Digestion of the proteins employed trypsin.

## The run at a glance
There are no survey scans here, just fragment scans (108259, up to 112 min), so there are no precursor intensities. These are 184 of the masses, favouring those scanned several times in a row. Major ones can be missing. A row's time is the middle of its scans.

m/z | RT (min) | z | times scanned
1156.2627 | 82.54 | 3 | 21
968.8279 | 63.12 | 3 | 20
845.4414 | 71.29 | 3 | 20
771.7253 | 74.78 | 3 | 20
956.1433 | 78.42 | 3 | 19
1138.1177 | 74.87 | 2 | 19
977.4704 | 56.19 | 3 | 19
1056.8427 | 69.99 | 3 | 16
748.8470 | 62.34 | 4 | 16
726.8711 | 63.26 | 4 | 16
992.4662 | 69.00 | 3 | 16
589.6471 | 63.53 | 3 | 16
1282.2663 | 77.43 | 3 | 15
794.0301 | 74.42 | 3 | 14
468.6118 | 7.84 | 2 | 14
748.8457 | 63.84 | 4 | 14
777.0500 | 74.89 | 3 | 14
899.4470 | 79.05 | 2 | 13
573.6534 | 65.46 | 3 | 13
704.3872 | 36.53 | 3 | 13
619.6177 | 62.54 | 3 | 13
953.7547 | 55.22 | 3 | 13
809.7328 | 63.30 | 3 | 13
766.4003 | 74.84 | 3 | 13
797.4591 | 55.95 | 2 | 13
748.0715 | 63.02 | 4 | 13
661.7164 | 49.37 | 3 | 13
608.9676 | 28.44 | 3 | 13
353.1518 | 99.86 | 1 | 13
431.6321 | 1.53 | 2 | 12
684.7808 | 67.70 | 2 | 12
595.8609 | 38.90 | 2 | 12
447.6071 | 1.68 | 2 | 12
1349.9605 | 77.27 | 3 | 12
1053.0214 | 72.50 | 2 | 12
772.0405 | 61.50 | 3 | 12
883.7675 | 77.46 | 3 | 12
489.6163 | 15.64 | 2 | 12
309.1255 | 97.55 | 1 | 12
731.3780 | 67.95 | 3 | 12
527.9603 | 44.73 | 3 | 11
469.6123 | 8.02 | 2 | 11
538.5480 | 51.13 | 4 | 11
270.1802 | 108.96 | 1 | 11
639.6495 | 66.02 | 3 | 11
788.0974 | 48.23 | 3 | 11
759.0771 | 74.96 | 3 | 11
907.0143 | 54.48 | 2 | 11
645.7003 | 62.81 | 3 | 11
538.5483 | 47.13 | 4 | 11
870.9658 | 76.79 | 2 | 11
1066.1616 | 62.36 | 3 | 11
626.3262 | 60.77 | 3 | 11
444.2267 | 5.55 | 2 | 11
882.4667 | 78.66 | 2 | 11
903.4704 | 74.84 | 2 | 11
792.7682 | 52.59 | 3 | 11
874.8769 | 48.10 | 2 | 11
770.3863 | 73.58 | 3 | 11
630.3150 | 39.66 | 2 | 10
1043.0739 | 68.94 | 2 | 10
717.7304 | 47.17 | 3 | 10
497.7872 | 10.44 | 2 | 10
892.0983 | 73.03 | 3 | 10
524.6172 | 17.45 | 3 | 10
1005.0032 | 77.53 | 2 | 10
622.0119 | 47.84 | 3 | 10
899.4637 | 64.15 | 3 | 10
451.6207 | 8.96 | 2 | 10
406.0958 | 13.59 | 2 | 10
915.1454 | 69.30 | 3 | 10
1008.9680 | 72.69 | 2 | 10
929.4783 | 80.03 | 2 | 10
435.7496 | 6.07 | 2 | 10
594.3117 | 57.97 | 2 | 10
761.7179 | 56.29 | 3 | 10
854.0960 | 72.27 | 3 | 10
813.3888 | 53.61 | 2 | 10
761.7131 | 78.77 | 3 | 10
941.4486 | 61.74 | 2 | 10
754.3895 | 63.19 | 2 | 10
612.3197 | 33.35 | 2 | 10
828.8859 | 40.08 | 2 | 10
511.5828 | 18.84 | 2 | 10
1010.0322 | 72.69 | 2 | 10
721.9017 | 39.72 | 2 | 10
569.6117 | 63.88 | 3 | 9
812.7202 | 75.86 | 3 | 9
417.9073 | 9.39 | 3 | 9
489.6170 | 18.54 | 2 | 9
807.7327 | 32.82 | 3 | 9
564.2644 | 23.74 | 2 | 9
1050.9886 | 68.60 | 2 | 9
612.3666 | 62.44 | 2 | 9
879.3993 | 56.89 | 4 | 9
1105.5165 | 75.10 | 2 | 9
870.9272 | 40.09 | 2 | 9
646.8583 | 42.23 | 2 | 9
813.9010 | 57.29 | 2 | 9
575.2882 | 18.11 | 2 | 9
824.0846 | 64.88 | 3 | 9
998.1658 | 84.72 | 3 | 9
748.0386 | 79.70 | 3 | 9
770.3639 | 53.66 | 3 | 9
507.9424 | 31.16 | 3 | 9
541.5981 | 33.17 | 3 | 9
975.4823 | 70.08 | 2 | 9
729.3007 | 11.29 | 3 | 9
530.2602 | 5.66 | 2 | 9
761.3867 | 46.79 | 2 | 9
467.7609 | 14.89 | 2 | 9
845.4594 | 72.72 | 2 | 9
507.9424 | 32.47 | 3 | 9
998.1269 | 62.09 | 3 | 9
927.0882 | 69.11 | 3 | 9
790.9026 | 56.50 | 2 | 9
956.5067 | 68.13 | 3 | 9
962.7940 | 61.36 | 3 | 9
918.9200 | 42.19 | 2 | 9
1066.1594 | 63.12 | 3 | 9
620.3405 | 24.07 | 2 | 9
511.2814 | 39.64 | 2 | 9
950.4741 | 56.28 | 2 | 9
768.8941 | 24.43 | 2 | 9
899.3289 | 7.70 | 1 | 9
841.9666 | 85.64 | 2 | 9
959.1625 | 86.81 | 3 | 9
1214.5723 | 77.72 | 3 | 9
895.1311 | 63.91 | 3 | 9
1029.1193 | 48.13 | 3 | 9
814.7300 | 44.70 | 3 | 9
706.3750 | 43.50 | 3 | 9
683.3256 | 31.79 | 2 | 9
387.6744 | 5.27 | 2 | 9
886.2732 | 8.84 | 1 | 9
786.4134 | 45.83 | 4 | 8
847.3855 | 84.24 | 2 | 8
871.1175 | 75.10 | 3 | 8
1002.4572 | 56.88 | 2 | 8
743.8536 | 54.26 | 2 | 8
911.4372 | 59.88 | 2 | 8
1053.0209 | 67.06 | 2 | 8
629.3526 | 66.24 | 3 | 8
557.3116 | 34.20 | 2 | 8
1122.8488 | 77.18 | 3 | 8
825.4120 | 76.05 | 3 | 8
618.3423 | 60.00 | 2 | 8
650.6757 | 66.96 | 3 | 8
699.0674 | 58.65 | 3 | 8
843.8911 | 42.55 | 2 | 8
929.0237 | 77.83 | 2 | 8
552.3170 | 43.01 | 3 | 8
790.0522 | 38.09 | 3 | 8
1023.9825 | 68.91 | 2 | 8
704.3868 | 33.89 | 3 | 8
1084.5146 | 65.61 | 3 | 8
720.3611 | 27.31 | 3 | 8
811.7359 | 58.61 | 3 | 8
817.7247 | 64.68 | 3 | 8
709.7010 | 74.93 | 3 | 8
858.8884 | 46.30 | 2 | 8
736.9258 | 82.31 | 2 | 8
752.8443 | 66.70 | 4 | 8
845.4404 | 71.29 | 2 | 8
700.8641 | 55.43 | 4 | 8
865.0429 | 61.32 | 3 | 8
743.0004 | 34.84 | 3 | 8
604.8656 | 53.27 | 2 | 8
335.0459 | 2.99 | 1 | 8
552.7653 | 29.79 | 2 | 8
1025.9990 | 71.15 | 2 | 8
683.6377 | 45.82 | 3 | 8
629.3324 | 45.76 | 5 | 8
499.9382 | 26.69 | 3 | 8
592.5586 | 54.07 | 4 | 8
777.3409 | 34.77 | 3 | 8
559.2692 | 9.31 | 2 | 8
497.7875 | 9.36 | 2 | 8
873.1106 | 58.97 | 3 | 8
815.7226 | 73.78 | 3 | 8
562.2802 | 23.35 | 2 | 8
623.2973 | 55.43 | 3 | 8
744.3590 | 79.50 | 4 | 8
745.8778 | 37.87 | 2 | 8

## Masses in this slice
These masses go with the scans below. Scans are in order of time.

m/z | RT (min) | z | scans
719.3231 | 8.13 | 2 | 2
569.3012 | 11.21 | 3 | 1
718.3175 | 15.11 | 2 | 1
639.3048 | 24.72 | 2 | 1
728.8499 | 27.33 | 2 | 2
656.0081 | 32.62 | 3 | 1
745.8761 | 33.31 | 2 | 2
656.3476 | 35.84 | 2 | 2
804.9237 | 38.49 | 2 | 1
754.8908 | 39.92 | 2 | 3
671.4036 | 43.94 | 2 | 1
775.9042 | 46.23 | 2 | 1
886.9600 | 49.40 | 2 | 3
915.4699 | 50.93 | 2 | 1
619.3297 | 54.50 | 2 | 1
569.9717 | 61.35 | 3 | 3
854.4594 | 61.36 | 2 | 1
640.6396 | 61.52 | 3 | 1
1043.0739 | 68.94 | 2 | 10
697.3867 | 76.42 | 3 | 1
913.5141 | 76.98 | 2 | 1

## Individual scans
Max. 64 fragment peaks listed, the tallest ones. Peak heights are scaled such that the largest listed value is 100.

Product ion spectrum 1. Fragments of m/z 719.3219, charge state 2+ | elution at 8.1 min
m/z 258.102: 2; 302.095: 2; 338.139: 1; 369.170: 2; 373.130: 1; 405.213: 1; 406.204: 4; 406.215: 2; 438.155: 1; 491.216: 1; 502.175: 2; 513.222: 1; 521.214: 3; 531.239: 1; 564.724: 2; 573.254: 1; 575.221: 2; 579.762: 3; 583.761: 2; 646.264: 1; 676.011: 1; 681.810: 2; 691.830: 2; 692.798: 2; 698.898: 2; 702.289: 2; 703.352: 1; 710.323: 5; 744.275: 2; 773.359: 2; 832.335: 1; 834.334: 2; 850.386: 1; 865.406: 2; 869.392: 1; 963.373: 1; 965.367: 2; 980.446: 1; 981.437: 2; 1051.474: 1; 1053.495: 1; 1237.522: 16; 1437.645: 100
Proposed peptide: SLADADEKSDAMGK
Estimated probability: 0.99
Labelled peaks: 369.170 b4-H2O; 406.215 y4; 573.254 b6; 583.761 y11++; 702.289 b7; 710.323 parent-H2O++; 865.406 y8; 980.446 y9; 1051.474 y10; 1237.522 y12

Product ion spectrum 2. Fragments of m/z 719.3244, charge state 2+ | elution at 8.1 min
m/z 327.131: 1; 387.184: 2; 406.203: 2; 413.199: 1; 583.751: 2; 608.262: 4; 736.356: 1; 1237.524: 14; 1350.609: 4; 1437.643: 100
Proposed peptide: SLADADEKSDAMGK
Estimated probability: 0.90
Labelled peaks: 387.184 b4; 406.203 y4; 583.751 y11++; 608.262 y6; 736.356 y7; 1237.524 y12; 1350.609 y13; 1437.643 parent

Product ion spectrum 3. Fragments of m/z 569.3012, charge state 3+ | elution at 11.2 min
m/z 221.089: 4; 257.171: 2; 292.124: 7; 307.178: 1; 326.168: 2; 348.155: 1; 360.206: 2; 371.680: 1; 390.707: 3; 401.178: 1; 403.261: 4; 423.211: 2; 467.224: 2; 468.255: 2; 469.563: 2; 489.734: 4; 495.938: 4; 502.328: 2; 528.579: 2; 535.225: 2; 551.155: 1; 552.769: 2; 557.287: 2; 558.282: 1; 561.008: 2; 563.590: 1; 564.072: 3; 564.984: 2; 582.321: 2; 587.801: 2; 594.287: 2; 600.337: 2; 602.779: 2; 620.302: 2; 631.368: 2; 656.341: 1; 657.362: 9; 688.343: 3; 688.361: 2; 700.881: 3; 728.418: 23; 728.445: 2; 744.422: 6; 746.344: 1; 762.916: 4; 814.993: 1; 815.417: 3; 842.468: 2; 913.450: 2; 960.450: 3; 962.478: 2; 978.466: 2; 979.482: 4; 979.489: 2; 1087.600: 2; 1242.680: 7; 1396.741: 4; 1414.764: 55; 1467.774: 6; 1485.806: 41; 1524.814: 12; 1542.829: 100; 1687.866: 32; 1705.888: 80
Proposed peptide: YGATARPFNPEVQKK
Estimated probability: 0.99
Labelled peaks: 221.089 b2; 292.124 b3; 307.178 y5-H2O++; 326.168 internal PEV; 403.261 y3; 489.734 b9++; 495.938 y13+++; 502.328 y4; 582.321 internal PEVQK; 602.779 b11++; 620.302 b6; 631.368 y5; 657.362 y11++; 728.418 y6; 762.916 y14-H2O++; 842.468 y7; 960.450 b9-H2O; 978.466 b9; 1242.680 y10; 1396.741 y12-H2O; 1414.764 y12; 1467.774 y13-H2O; 1485.806 y13; 1524.814 y14-H2O; 1542.829 y14; 1705.888 parent

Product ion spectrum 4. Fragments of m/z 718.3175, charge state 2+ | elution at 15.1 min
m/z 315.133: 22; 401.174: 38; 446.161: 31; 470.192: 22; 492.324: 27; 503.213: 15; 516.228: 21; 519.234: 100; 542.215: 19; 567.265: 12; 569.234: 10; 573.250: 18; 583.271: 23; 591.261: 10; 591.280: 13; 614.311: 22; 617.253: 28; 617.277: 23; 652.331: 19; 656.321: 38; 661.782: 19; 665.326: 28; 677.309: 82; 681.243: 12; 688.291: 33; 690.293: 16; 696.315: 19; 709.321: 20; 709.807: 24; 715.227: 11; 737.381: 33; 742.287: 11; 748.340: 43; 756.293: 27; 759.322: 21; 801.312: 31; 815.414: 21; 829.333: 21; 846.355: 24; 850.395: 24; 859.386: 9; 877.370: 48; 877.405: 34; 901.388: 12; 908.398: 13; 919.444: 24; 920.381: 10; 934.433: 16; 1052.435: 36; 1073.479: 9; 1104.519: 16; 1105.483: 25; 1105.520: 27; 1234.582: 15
Proposed peptide: AMENLEASADEQK
Estimated probability: 0.99
Labelled peaks: 446.161 b4; 519.234 y4; 542.215 b5-NH3; 573.250 y5-NH3; 617.277 y11++; 677.309 y6; 688.291 b6; 709.321 parent-H2O++; 709.807 parent-NH3++; 742.287 b7-NH3; 748.340 y7; 759.322 b7; 829.333 b8-NH3; 846.355 b8; 859.386 y8-H2O; 877.370 y8; 1104.519 y10

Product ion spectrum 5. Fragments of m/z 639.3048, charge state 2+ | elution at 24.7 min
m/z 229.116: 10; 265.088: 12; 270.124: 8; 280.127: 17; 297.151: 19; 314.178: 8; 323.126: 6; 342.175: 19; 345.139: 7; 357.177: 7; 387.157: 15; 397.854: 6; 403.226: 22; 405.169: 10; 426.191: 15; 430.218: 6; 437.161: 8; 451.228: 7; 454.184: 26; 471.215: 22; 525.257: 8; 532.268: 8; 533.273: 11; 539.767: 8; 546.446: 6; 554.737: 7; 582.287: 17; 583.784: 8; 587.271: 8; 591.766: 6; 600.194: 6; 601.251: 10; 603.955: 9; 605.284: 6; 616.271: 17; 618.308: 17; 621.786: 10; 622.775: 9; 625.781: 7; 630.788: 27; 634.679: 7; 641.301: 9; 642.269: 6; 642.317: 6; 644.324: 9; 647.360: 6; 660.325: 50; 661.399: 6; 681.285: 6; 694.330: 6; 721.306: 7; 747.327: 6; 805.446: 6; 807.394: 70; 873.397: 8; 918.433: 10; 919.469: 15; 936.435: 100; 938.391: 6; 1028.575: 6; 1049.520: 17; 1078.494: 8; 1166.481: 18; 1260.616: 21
Proposed peptide: NNIEFQEVER
Estimated probability: 0.99
Labelled peaks: 229.116 internal EV; 314.178 a3; 342.175 b3; 403.226 y3; 471.215 b4; 532.268 y4; 582.287 y9++; 601.251 b5-NH3; 630.788 parent-NH3++; 642.317 y5-H2O; 660.325 y5; 807.394 y6; 918.433 y7-H2O; 936.435 y7; 1049.520 y8

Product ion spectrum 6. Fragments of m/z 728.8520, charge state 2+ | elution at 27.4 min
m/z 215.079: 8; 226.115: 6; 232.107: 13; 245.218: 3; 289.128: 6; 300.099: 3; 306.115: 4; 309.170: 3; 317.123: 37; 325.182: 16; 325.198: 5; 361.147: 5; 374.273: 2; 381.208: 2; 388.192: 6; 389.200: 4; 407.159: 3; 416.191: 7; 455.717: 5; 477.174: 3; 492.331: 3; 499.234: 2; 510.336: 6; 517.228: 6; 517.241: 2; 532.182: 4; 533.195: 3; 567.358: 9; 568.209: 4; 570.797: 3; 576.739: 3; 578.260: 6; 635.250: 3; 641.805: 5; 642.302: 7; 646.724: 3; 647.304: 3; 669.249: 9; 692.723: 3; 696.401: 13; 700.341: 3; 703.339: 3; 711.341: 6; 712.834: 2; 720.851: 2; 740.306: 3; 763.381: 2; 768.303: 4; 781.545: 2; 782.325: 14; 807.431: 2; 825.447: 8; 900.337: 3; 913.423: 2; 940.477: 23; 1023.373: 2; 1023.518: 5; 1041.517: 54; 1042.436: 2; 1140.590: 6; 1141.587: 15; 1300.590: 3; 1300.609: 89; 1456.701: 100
Proposed peptide: GVC[Carbamidomethyl]VTDEEGHLLK
Estimated probability: 0.70
Alternatives: GVC[Carbamidomethyl]VTDEEGHLIK - 0.30
Labelled peaks for the leading candidate: 289.128 a3; 317.123 b3; 416.191 b4; 499.234 b5-H2O; 510.336 y4; 517.241 b5; 567.358 y5; 570.797 y10++; 641.805 y11-H2O++; 642.302 y11-NH3++; 696.401 y6; 700.341 y12++; 807.431 y7-H2O; 825.447 y7; 940.477 y8; 1023.518 y9-H2O; 1041.517 y9; 1140.590 y10; 1300.609 y11; 1456.701 parent

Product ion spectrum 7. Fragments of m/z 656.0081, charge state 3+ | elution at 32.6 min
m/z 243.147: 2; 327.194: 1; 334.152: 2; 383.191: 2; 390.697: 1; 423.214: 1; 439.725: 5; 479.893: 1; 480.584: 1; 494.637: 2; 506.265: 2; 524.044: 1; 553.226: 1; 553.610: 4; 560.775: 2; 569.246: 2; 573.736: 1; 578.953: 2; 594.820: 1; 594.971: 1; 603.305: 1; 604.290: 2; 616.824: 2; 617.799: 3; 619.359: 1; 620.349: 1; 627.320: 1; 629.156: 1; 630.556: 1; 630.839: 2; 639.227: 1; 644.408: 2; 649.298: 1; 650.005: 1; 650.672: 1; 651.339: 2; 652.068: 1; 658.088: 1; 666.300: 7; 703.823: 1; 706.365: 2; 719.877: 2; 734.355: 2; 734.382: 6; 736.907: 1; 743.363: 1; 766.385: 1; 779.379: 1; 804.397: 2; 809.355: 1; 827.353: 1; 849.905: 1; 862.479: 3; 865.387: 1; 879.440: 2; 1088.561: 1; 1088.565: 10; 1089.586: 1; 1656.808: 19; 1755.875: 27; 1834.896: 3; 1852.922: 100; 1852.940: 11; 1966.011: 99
Proposed peptide: IPVSMHNVPEKDIYRPA
Estimated probability: 0.99
Labelled peaks: 439.725 b8++; 506.265 y4; 616.824 b11++; 619.359 y5; 650.005 parent-H2O+++; 651.339 y11++; 666.300 internal PVSMHN; 719.877 y12++; 734.382 y6; 779.379 b7; 862.479 y7; 1088.565 y9; 1656.808 y14; 1755.875 y15; 1834.896 y16-H2O; 1852.940 y16; 1966.011 parent

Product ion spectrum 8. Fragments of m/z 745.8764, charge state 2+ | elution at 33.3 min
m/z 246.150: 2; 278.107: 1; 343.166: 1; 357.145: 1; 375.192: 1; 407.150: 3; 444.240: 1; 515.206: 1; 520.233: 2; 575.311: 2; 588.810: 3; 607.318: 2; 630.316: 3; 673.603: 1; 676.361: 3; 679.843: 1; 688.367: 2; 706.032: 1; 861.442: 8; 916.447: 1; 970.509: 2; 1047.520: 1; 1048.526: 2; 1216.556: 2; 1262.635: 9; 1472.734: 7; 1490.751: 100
Proposed peptide: DISKWNATSLEAR
Estimated probability: 0.99
Labelled peaks: 246.150 y2; 375.192 y3; 444.240 b4; 575.311 y5; 630.316 b5; 676.361 y6; 679.843 y12-NH3++; 688.367 y12++; 861.442 y8; 916.447 b8; 1047.520 y9; 1048.526 y9 isotope; 1262.635 y11; 1490.751 parent

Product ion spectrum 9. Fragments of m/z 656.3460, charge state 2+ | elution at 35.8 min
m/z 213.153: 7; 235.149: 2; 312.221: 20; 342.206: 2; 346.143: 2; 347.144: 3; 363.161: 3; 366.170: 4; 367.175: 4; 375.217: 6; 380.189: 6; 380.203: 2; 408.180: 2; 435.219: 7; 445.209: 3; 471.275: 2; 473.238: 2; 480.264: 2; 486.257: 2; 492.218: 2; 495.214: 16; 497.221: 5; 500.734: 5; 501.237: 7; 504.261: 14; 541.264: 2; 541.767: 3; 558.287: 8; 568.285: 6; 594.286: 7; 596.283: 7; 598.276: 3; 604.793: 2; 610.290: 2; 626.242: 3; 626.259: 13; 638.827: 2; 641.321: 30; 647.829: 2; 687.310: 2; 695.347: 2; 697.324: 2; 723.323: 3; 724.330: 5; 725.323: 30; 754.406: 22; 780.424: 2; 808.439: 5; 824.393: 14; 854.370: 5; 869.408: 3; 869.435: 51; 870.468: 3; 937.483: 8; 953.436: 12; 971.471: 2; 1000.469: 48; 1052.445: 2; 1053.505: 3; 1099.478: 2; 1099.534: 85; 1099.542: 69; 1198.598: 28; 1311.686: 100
Proposed peptide: LVVMDIHEVEK
Estimated probability: 0.99
Labelled peaks: 312.221 b3; 346.143 internal VMD; 375.217 y3; 380.189 internal IHE; 435.219 y7++; 445.209 internal VVMD; 486.257 y4-H2O; 492.218 y8-NH3++; 495.214 internal DIHE; 500.734 y8++; 504.261 y4; 541.264 y9-H2O++; 541.767 y9-NH3++; 558.287 b5; 641.321 y5; 647.829 parent-NH3++; 754.406 y6; 808.439 b7; 869.435 y7; 937.483 b8; 1000.469 y8; 1099.542 y9; 1198.598 y10; 1311.686 parent

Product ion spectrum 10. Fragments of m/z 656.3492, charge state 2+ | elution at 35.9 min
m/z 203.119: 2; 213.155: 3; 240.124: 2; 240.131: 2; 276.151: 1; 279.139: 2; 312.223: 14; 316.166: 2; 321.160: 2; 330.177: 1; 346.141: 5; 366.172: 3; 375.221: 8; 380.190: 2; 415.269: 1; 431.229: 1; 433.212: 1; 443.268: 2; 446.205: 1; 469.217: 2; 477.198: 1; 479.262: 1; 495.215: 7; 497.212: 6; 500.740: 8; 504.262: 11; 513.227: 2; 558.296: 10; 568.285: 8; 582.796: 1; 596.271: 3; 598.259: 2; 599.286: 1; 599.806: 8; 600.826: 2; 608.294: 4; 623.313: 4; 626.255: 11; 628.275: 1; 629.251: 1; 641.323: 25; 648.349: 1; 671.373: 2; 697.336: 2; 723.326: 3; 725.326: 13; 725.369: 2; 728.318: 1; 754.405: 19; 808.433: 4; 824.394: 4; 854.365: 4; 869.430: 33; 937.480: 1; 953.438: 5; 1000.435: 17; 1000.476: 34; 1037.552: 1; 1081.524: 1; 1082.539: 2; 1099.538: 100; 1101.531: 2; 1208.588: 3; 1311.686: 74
The same precursor as scan 9 and at about the same time. The peaks in common include scan 9's y3, y4, y5, y6, y7, y8, y8++ and y9.
Proposed peptide: LVVMDIHEVEK
Estimated probability: 0.99
Labelled peaks: 213.155 b2; 276.151 y2; 312.223 b3; 321.160 y5++; 346.141 internal VMD; 366.172 internal DIH; 375.221 y3; 380.190 internal IHE; 415.269 a4; 443.268 b4; 495.215 internal DIHE; 497.212 internal MDIH; 500.740 y8++; 504.262 y4; 558.296 b5; 599.806 y10++; 623.313 y5-H2O; 641.323 y5; 671.373 b6; 754.405 y6; 808.433 b7; 869.430 y7; 937.480 b8; 1000.476 y8; 1081.524 y9-H2O; 1099.538 y9; 1311.686 parent

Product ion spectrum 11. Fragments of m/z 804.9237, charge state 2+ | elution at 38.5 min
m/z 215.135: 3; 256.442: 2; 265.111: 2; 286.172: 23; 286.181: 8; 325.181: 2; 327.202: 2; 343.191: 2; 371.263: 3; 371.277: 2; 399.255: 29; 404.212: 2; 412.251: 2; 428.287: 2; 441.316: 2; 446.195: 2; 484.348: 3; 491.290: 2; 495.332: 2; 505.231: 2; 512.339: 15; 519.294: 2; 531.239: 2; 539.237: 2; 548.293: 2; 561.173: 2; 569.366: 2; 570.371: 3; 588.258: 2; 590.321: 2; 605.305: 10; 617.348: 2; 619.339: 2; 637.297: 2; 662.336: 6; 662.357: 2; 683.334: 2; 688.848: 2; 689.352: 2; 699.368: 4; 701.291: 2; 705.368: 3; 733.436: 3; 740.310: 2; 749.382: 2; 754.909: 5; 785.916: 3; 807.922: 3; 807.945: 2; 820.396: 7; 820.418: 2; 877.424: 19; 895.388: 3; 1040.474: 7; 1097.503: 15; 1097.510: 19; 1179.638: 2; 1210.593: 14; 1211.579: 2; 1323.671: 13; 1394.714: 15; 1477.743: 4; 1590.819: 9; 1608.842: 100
Proposed peptide: TIAIIGYGSQGHAHAL
Estimated probability: 0.99
Labelled peaks: 215.135 b2; 286.172 b3; 371.263 a4; 399.255 b4; 484.348 a5; 512.339 b5; 548.293 y5; 569.366 b6; 605.305 y6; 662.336 y13++; 688.848 y14-H2O++; 689.352 y14-NH3++; 820.396 y8; 877.424 y9; 1040.474 y10; 1097.510 y11; 1210.593 y12; 1323.671 y13; 1394.714 y14; 1477.743 b15; 1608.842 parent

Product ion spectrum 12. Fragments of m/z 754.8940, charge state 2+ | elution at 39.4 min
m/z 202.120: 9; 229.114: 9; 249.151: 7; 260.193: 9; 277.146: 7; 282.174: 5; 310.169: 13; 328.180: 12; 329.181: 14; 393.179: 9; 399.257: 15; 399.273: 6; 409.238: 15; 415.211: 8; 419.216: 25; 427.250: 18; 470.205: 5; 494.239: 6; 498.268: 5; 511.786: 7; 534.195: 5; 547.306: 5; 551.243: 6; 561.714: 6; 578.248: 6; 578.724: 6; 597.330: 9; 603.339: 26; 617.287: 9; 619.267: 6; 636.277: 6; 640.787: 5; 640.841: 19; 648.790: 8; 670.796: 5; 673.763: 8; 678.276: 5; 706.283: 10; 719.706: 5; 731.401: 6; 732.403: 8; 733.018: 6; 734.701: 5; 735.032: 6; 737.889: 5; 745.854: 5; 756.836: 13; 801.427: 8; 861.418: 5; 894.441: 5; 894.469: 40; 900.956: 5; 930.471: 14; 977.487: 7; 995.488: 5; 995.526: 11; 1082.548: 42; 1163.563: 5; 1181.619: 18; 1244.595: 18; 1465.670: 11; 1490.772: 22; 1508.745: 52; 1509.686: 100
Proposed peptide: EVVVSTYQAISGAGK
Estimated probability: 0.99
Labelled peaks: 229.114 b2; 329.181 internal AISG; 399.257 a4; 409.238 b4-H2O; 427.250 b4; 498.268 y10++; 597.330 b6-H2O; 603.339 y7; 640.841 y13++; 731.401 y8; 894.469 y9; 977.487 b9; 995.526 y10; 1082.548 y11; 1181.619 y12

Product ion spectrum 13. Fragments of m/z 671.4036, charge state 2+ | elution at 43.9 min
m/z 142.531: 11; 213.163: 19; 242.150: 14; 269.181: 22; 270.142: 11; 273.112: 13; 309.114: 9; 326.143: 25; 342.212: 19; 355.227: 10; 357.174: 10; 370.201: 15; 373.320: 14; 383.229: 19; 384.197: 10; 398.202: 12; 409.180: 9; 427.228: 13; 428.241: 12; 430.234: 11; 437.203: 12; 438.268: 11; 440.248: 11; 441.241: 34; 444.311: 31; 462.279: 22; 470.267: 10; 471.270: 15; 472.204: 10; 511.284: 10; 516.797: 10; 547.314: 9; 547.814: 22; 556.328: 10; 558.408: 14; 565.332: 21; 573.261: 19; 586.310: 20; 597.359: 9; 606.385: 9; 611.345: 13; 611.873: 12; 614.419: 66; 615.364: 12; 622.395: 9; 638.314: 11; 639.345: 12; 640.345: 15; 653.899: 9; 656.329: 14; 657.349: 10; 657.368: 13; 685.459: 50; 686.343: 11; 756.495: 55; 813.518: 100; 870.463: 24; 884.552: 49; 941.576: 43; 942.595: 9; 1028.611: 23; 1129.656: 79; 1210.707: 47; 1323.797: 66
Proposed peptide: IVTSGAGAAGIAIIK
Estimated probability: 0.99
Labelled peaks: 213.163 b2; 242.150 internal AGI; 383.229 b4-H2O; 440.248 b5-H2O; 444.311 y4; 511.284 b6-H2O; 556.328 y13-H2O++; 565.332 y13++; 586.310 b7; 614.419 y6; 639.345 b8-H2O; 657.349 b8; 685.459 y7; 756.495 y8; 813.518 y9; 884.552 y10; 941.576 y11; 1028.611 y12; 1129.656 y13; 1210.707 y14-H2O

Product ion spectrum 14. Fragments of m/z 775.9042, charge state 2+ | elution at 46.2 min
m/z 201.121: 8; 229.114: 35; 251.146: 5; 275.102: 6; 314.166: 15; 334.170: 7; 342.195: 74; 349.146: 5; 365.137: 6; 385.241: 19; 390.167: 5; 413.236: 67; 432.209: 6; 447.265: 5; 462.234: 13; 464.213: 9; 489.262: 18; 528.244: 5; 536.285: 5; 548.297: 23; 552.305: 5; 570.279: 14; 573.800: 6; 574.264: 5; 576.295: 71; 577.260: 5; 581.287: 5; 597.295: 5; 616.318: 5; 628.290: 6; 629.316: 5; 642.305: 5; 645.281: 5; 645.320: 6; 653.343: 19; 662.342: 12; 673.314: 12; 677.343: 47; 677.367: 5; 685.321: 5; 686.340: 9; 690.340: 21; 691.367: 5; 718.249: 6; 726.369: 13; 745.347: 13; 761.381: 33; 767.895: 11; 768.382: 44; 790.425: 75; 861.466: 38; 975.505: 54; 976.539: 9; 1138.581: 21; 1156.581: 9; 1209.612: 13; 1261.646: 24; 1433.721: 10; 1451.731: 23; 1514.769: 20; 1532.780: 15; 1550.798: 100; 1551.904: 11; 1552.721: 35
Proposed peptide: VELAYNALTSGEGVK
Estimated probability: 0.99
Labelled peaks: 201.121 a2; 229.114 b2; 342.195 b3; 349.146 internal AYN; 385.241 a4; 413.236 b4; 462.234 internal LAYN; 489.262 y5; 576.295 b5; 653.343 y13-NH3++; 662.342 a6; 673.314 b6-NH3; 677.343 y7; 690.340 b6; 726.369 y14++; 761.381 b7; 790.425 y8; 861.466 y9; 975.505 b9; 1138.581 y11; 1209.612 y12; 1433.721 y14-H2O; 1451.731 y14; 1550.798 parent

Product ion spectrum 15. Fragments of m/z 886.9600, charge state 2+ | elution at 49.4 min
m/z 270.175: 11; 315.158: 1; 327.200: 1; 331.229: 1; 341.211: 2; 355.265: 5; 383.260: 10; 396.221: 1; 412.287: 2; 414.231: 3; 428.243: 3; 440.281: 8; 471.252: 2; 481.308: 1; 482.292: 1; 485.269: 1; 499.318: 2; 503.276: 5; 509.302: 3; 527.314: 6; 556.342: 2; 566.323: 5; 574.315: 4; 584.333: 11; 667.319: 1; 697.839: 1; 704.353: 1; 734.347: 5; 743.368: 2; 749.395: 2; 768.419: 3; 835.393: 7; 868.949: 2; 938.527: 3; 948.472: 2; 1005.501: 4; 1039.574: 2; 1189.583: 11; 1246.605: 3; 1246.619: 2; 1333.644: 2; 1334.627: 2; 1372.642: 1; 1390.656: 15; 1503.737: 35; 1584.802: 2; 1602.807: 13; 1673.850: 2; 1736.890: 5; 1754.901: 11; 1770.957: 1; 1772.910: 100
Proposed peptide: VAVIGSGPSGLTC[Carbamidomethyl]AGDLAK
Estimated probability: 0.99
Labelled peaks: 270.175 b3; 331.229 y3; 383.260 b4; 412.287 a5; 428.243 y4-H2O; 440.281 b5; 485.269 y5-H2O; 499.318 a6; 503.276 y5; 509.302 b6-H2O; 527.314 b6; 556.342 a7; 566.323 b7-H2O; 574.315 y6; 584.333 b7; 667.319 y14++; 734.347 y7; 743.368 y16-H2O++; 768.419 b9; 835.393 y8; 938.527 b11; 948.472 y9; 1005.501 y10; 1039.574 b12; 1189.583 y12; 1246.605 y13; 1333.644 y14; 1372.642 y15-H2O; 1390.656 y15; 1503.737 y16; 1584.802 y17-H2O; 1602.807 y17; 1673.850 y18; 1772.910 parent

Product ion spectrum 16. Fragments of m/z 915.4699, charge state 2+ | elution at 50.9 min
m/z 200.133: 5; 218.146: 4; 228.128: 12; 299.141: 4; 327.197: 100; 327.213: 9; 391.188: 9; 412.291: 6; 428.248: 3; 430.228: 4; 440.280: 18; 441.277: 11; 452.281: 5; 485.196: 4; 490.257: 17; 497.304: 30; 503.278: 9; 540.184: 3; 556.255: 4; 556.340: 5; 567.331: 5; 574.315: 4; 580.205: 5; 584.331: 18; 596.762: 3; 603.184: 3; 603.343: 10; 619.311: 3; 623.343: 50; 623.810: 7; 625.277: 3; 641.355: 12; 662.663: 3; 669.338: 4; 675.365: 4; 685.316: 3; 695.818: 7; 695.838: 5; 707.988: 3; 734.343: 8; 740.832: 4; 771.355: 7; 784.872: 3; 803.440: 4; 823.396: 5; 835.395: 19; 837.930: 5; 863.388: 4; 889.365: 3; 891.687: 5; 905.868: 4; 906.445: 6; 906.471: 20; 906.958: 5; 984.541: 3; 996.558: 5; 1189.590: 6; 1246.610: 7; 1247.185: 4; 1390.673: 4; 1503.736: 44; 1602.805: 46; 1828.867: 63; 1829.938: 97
Against scan 15, this peptide measures about 57.02 Da heavier. Recurring here: that scan's y6, y7, y8, y12, y13, y15, y16 and y17. Shifted by that mass: scan 15's b3 to 327.197, b4 to 440.280, b5 to 497.304, b6 to 584.331, b7 to 641.355.
Proposed peptide: [Carbamidomethyl]-VAVIGSGPSGLTC[Carbamidomethyl]AGDLAK
Estimated probability: 0.75
Alternatives: none of these - 0.25
Labelled peaks: 218.146 y2; 228.128 b2; 327.197 b3; 412.291 a4; 428.248 y4-H2O; 440.280 b4; 497.304 b5; 503.278 y5; 556.340 a6; 574.315 y6; 584.331 b6; 623.343 b7-H2O; 623.810 y13++; 641.355 b7; 695.838 y15++; 734.343 y7; 835.395 y8; 906.471 parent-H2O++; 906.958 parent-NH3++; 1189.590 y12; 1246.610 y13; 1390.673 y15; 1503.736 y16; 1602.805 y17; 1829.938 parent

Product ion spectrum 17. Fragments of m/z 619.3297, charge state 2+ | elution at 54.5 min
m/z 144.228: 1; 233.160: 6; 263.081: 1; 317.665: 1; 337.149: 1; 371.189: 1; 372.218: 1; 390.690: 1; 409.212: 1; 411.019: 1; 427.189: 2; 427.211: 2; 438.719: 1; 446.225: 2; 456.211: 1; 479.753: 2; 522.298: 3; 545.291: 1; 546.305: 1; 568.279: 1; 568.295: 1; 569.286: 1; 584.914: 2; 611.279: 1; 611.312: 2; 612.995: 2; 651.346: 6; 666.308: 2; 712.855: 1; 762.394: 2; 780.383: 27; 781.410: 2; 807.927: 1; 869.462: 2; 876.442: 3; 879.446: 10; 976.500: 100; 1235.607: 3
Proposed peptide: FIPVEELYAR at M+1
Estimated probability: 0.99
Labelled peaks: 233.160 a2; 317.665 y5-NH3++; 390.690 y6++; 409.212 y3; 479.753 y8-H2O++; 522.298 y4; 545.291 y9++; 568.295 internal PVEEL; 651.346 y5; 780.383 y6; 879.446 y7; 976.500 y8

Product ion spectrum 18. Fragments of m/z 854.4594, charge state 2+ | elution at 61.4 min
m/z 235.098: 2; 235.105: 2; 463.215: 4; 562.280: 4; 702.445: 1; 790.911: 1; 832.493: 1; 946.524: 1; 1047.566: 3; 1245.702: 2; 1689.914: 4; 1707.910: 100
Proposed peptide: SFIDVVTDELKKGEK
Estimated probability: 0.90
Labelled peaks: 235.105 b2; 463.215 b4; 562.280 b5; 702.445 y6; 946.524 y8; 1047.566 y9; 1245.702 y11; 1707.910 parent

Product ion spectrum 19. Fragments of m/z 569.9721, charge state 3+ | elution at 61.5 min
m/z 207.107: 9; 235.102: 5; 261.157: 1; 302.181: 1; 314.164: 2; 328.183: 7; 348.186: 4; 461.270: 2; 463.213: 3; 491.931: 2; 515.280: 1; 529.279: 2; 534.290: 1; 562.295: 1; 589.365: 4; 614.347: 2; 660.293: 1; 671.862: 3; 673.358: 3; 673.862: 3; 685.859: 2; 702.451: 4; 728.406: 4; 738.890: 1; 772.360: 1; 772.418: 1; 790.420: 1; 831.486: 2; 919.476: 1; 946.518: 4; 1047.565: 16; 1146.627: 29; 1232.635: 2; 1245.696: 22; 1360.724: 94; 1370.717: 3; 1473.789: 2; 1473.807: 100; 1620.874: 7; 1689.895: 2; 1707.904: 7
The same neutral mass as scan 18, in a different charge state and at about the same time. Recurring here: scan 18's b2, b4, y6, y8, y9 and y11.
Proposed peptide: SFIDVVTDELKKGEK
Estimated probability: 0.99
Labelled peaks: 235.102 b2; 261.157 internal FI; 328.183 internal IDV; 348.186 b3; 461.270 y4; 463.213 b4; 515.280 y9-H2O++; 534.290 a5; 562.295 b5; 589.365 y5; 614.347 y11-H2O++; 671.862 y12-H2O++; 702.451 y6; 728.406 y13-H2O++; 831.486 y7; 946.518 y8; 1047.565 y9; 1146.627 y10; 1245.696 y11; 1360.724 y12; 1473.807 y13; 1620.874 y14; 1707.904 parent

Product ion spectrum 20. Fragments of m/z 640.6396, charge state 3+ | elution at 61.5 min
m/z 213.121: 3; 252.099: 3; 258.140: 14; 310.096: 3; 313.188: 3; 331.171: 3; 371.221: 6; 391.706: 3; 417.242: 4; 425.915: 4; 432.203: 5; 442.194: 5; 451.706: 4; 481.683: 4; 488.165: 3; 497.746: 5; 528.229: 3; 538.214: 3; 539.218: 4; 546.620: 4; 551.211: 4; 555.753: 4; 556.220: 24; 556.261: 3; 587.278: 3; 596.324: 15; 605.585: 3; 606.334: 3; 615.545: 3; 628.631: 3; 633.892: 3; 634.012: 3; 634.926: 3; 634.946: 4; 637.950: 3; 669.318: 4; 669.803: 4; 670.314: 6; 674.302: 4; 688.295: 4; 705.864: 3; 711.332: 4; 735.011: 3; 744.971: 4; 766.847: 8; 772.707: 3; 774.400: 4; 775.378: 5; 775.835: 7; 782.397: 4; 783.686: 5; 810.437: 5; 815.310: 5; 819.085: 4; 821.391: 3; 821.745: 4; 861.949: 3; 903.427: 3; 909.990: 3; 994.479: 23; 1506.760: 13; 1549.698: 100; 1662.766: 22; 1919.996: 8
Proposed peptide: TGVIPDDLDPDWNIGHR
Estimated probability: 0.90
Labelled peaks: 258.140 b3; 391.706 y6++; 497.746 y8++; 556.220 internal PDDLD; 596.324 y5; 669.318 y11++; 766.847 y13-NH3++; 782.397 y6; 994.479 y8; 1549.698 y13; 1662.766 y14

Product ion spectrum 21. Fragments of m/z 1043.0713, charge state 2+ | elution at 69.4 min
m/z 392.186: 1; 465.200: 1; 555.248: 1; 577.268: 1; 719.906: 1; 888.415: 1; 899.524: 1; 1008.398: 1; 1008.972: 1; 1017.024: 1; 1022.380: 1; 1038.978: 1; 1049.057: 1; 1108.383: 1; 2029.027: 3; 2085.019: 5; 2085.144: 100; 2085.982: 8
Proposed peptide: no reliable match

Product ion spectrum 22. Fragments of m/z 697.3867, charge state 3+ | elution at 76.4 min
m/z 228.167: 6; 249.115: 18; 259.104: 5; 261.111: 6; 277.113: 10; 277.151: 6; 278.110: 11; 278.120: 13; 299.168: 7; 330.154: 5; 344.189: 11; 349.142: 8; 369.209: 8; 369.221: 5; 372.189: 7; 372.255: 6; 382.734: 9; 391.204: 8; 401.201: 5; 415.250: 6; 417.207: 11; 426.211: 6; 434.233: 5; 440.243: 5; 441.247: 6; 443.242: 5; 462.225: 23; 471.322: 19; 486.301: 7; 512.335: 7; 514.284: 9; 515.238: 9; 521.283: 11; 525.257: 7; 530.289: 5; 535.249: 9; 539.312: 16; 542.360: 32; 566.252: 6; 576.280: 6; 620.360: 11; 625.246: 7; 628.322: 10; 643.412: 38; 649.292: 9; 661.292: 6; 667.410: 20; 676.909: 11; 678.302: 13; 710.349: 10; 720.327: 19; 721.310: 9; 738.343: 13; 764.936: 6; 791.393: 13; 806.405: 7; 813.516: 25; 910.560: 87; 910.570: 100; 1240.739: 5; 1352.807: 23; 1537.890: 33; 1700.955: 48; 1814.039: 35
Proposed peptide: EFIYNALTDIPGITAVKPK
Estimated probability: 0.99
Labelled peaks: 259.104 b2-H2O; 278.110 internal YN; 299.168 internal NAL; 372.189 b3-H2O; 372.255 y3; 401.201 internal ALTD; 471.322 y4; 512.335 y10++; 535.249 b4-H2O; 542.360 y5; 620.360 y12++; 643.412 y6; 649.292 b5-H2O; 676.909 y13++; 710.349 a6; 720.327 b6-H2O; 721.310 b6-NH3; 738.343 b6; 813.516 y8; 910.570 y9; 1352.807 y13; 1537.890 y15; 1700.955 y16; 1814.039 y17

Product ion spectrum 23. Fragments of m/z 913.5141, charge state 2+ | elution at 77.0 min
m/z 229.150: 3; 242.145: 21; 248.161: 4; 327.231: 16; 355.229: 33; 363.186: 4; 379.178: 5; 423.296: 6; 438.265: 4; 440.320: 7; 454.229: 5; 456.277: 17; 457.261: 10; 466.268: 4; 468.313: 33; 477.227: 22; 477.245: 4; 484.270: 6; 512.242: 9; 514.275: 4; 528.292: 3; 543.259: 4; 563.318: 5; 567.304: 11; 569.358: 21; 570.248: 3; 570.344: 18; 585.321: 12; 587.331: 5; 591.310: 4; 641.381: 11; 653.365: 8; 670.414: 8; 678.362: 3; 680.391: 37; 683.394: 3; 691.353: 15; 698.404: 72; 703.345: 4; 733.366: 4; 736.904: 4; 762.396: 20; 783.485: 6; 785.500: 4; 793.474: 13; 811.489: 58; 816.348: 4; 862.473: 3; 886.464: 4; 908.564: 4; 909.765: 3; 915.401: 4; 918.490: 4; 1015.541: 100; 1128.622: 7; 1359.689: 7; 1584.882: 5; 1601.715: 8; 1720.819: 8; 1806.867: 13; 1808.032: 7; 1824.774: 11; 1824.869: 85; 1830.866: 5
Proposed peptide: GLAIITEIPGVATINDTK
Estimated probability: 0.99
Labelled peaks: 248.161 y2; 355.229 b4; 363.186 y3; 440.320 a5; 457.261 internal IITE; 468.313 b5; 477.227 y4; 569.358 b6; 670.414 a7; 680.391 b7-H2O; 691.353 y6; 698.404 b7; 762.396 y7; 793.474 b8-H2O; 811.489 b8; 918.490 y9; 1015.541 y10; 1128.622 y11; 1584.882 y15

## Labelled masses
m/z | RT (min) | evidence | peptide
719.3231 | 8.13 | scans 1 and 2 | SLADADEKSDAMGK
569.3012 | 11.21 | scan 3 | YGATARPFNPEVQKK
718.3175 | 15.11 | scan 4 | AMENLEASADEQK
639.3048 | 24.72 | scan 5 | NNIEFQEVER
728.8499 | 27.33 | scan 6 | GVC[Carbamidomethyl]VTDEEGHLLK (I or L uncertain)
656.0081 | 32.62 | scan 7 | IPVSMHNVPEKDIYRPA
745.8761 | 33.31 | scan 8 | DISKWNATSLEAR
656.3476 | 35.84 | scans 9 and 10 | LVVMDIHEVEK
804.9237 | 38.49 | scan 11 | TIAIIGYGSQGHAHAL
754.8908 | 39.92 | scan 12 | EVVVSTYQAISGAGK
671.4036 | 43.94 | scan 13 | IVTSGAGAAGIAIIK
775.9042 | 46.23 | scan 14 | VELAYNALTSGEGVK
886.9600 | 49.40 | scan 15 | VAVIGSGPSGLTC[Carbamidomethyl]AGDLAK
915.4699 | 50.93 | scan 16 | [Carbamidomethyl]-VAVIGSGPSGLTC[Carbamidomethyl]AGDLAK (uncertain)
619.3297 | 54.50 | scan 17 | FIPVEELYAR at M+1
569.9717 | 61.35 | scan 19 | SFIDVVTDELKKGEK
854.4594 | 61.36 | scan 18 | SFIDVVTDELKKGEK
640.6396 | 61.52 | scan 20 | TGVIPDDLDPDWNIGHR
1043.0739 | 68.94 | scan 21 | unknown
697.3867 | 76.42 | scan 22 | EFIYNALTDIPGITAVKPK
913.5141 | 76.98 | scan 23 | GLAIITEIPGVATINDTK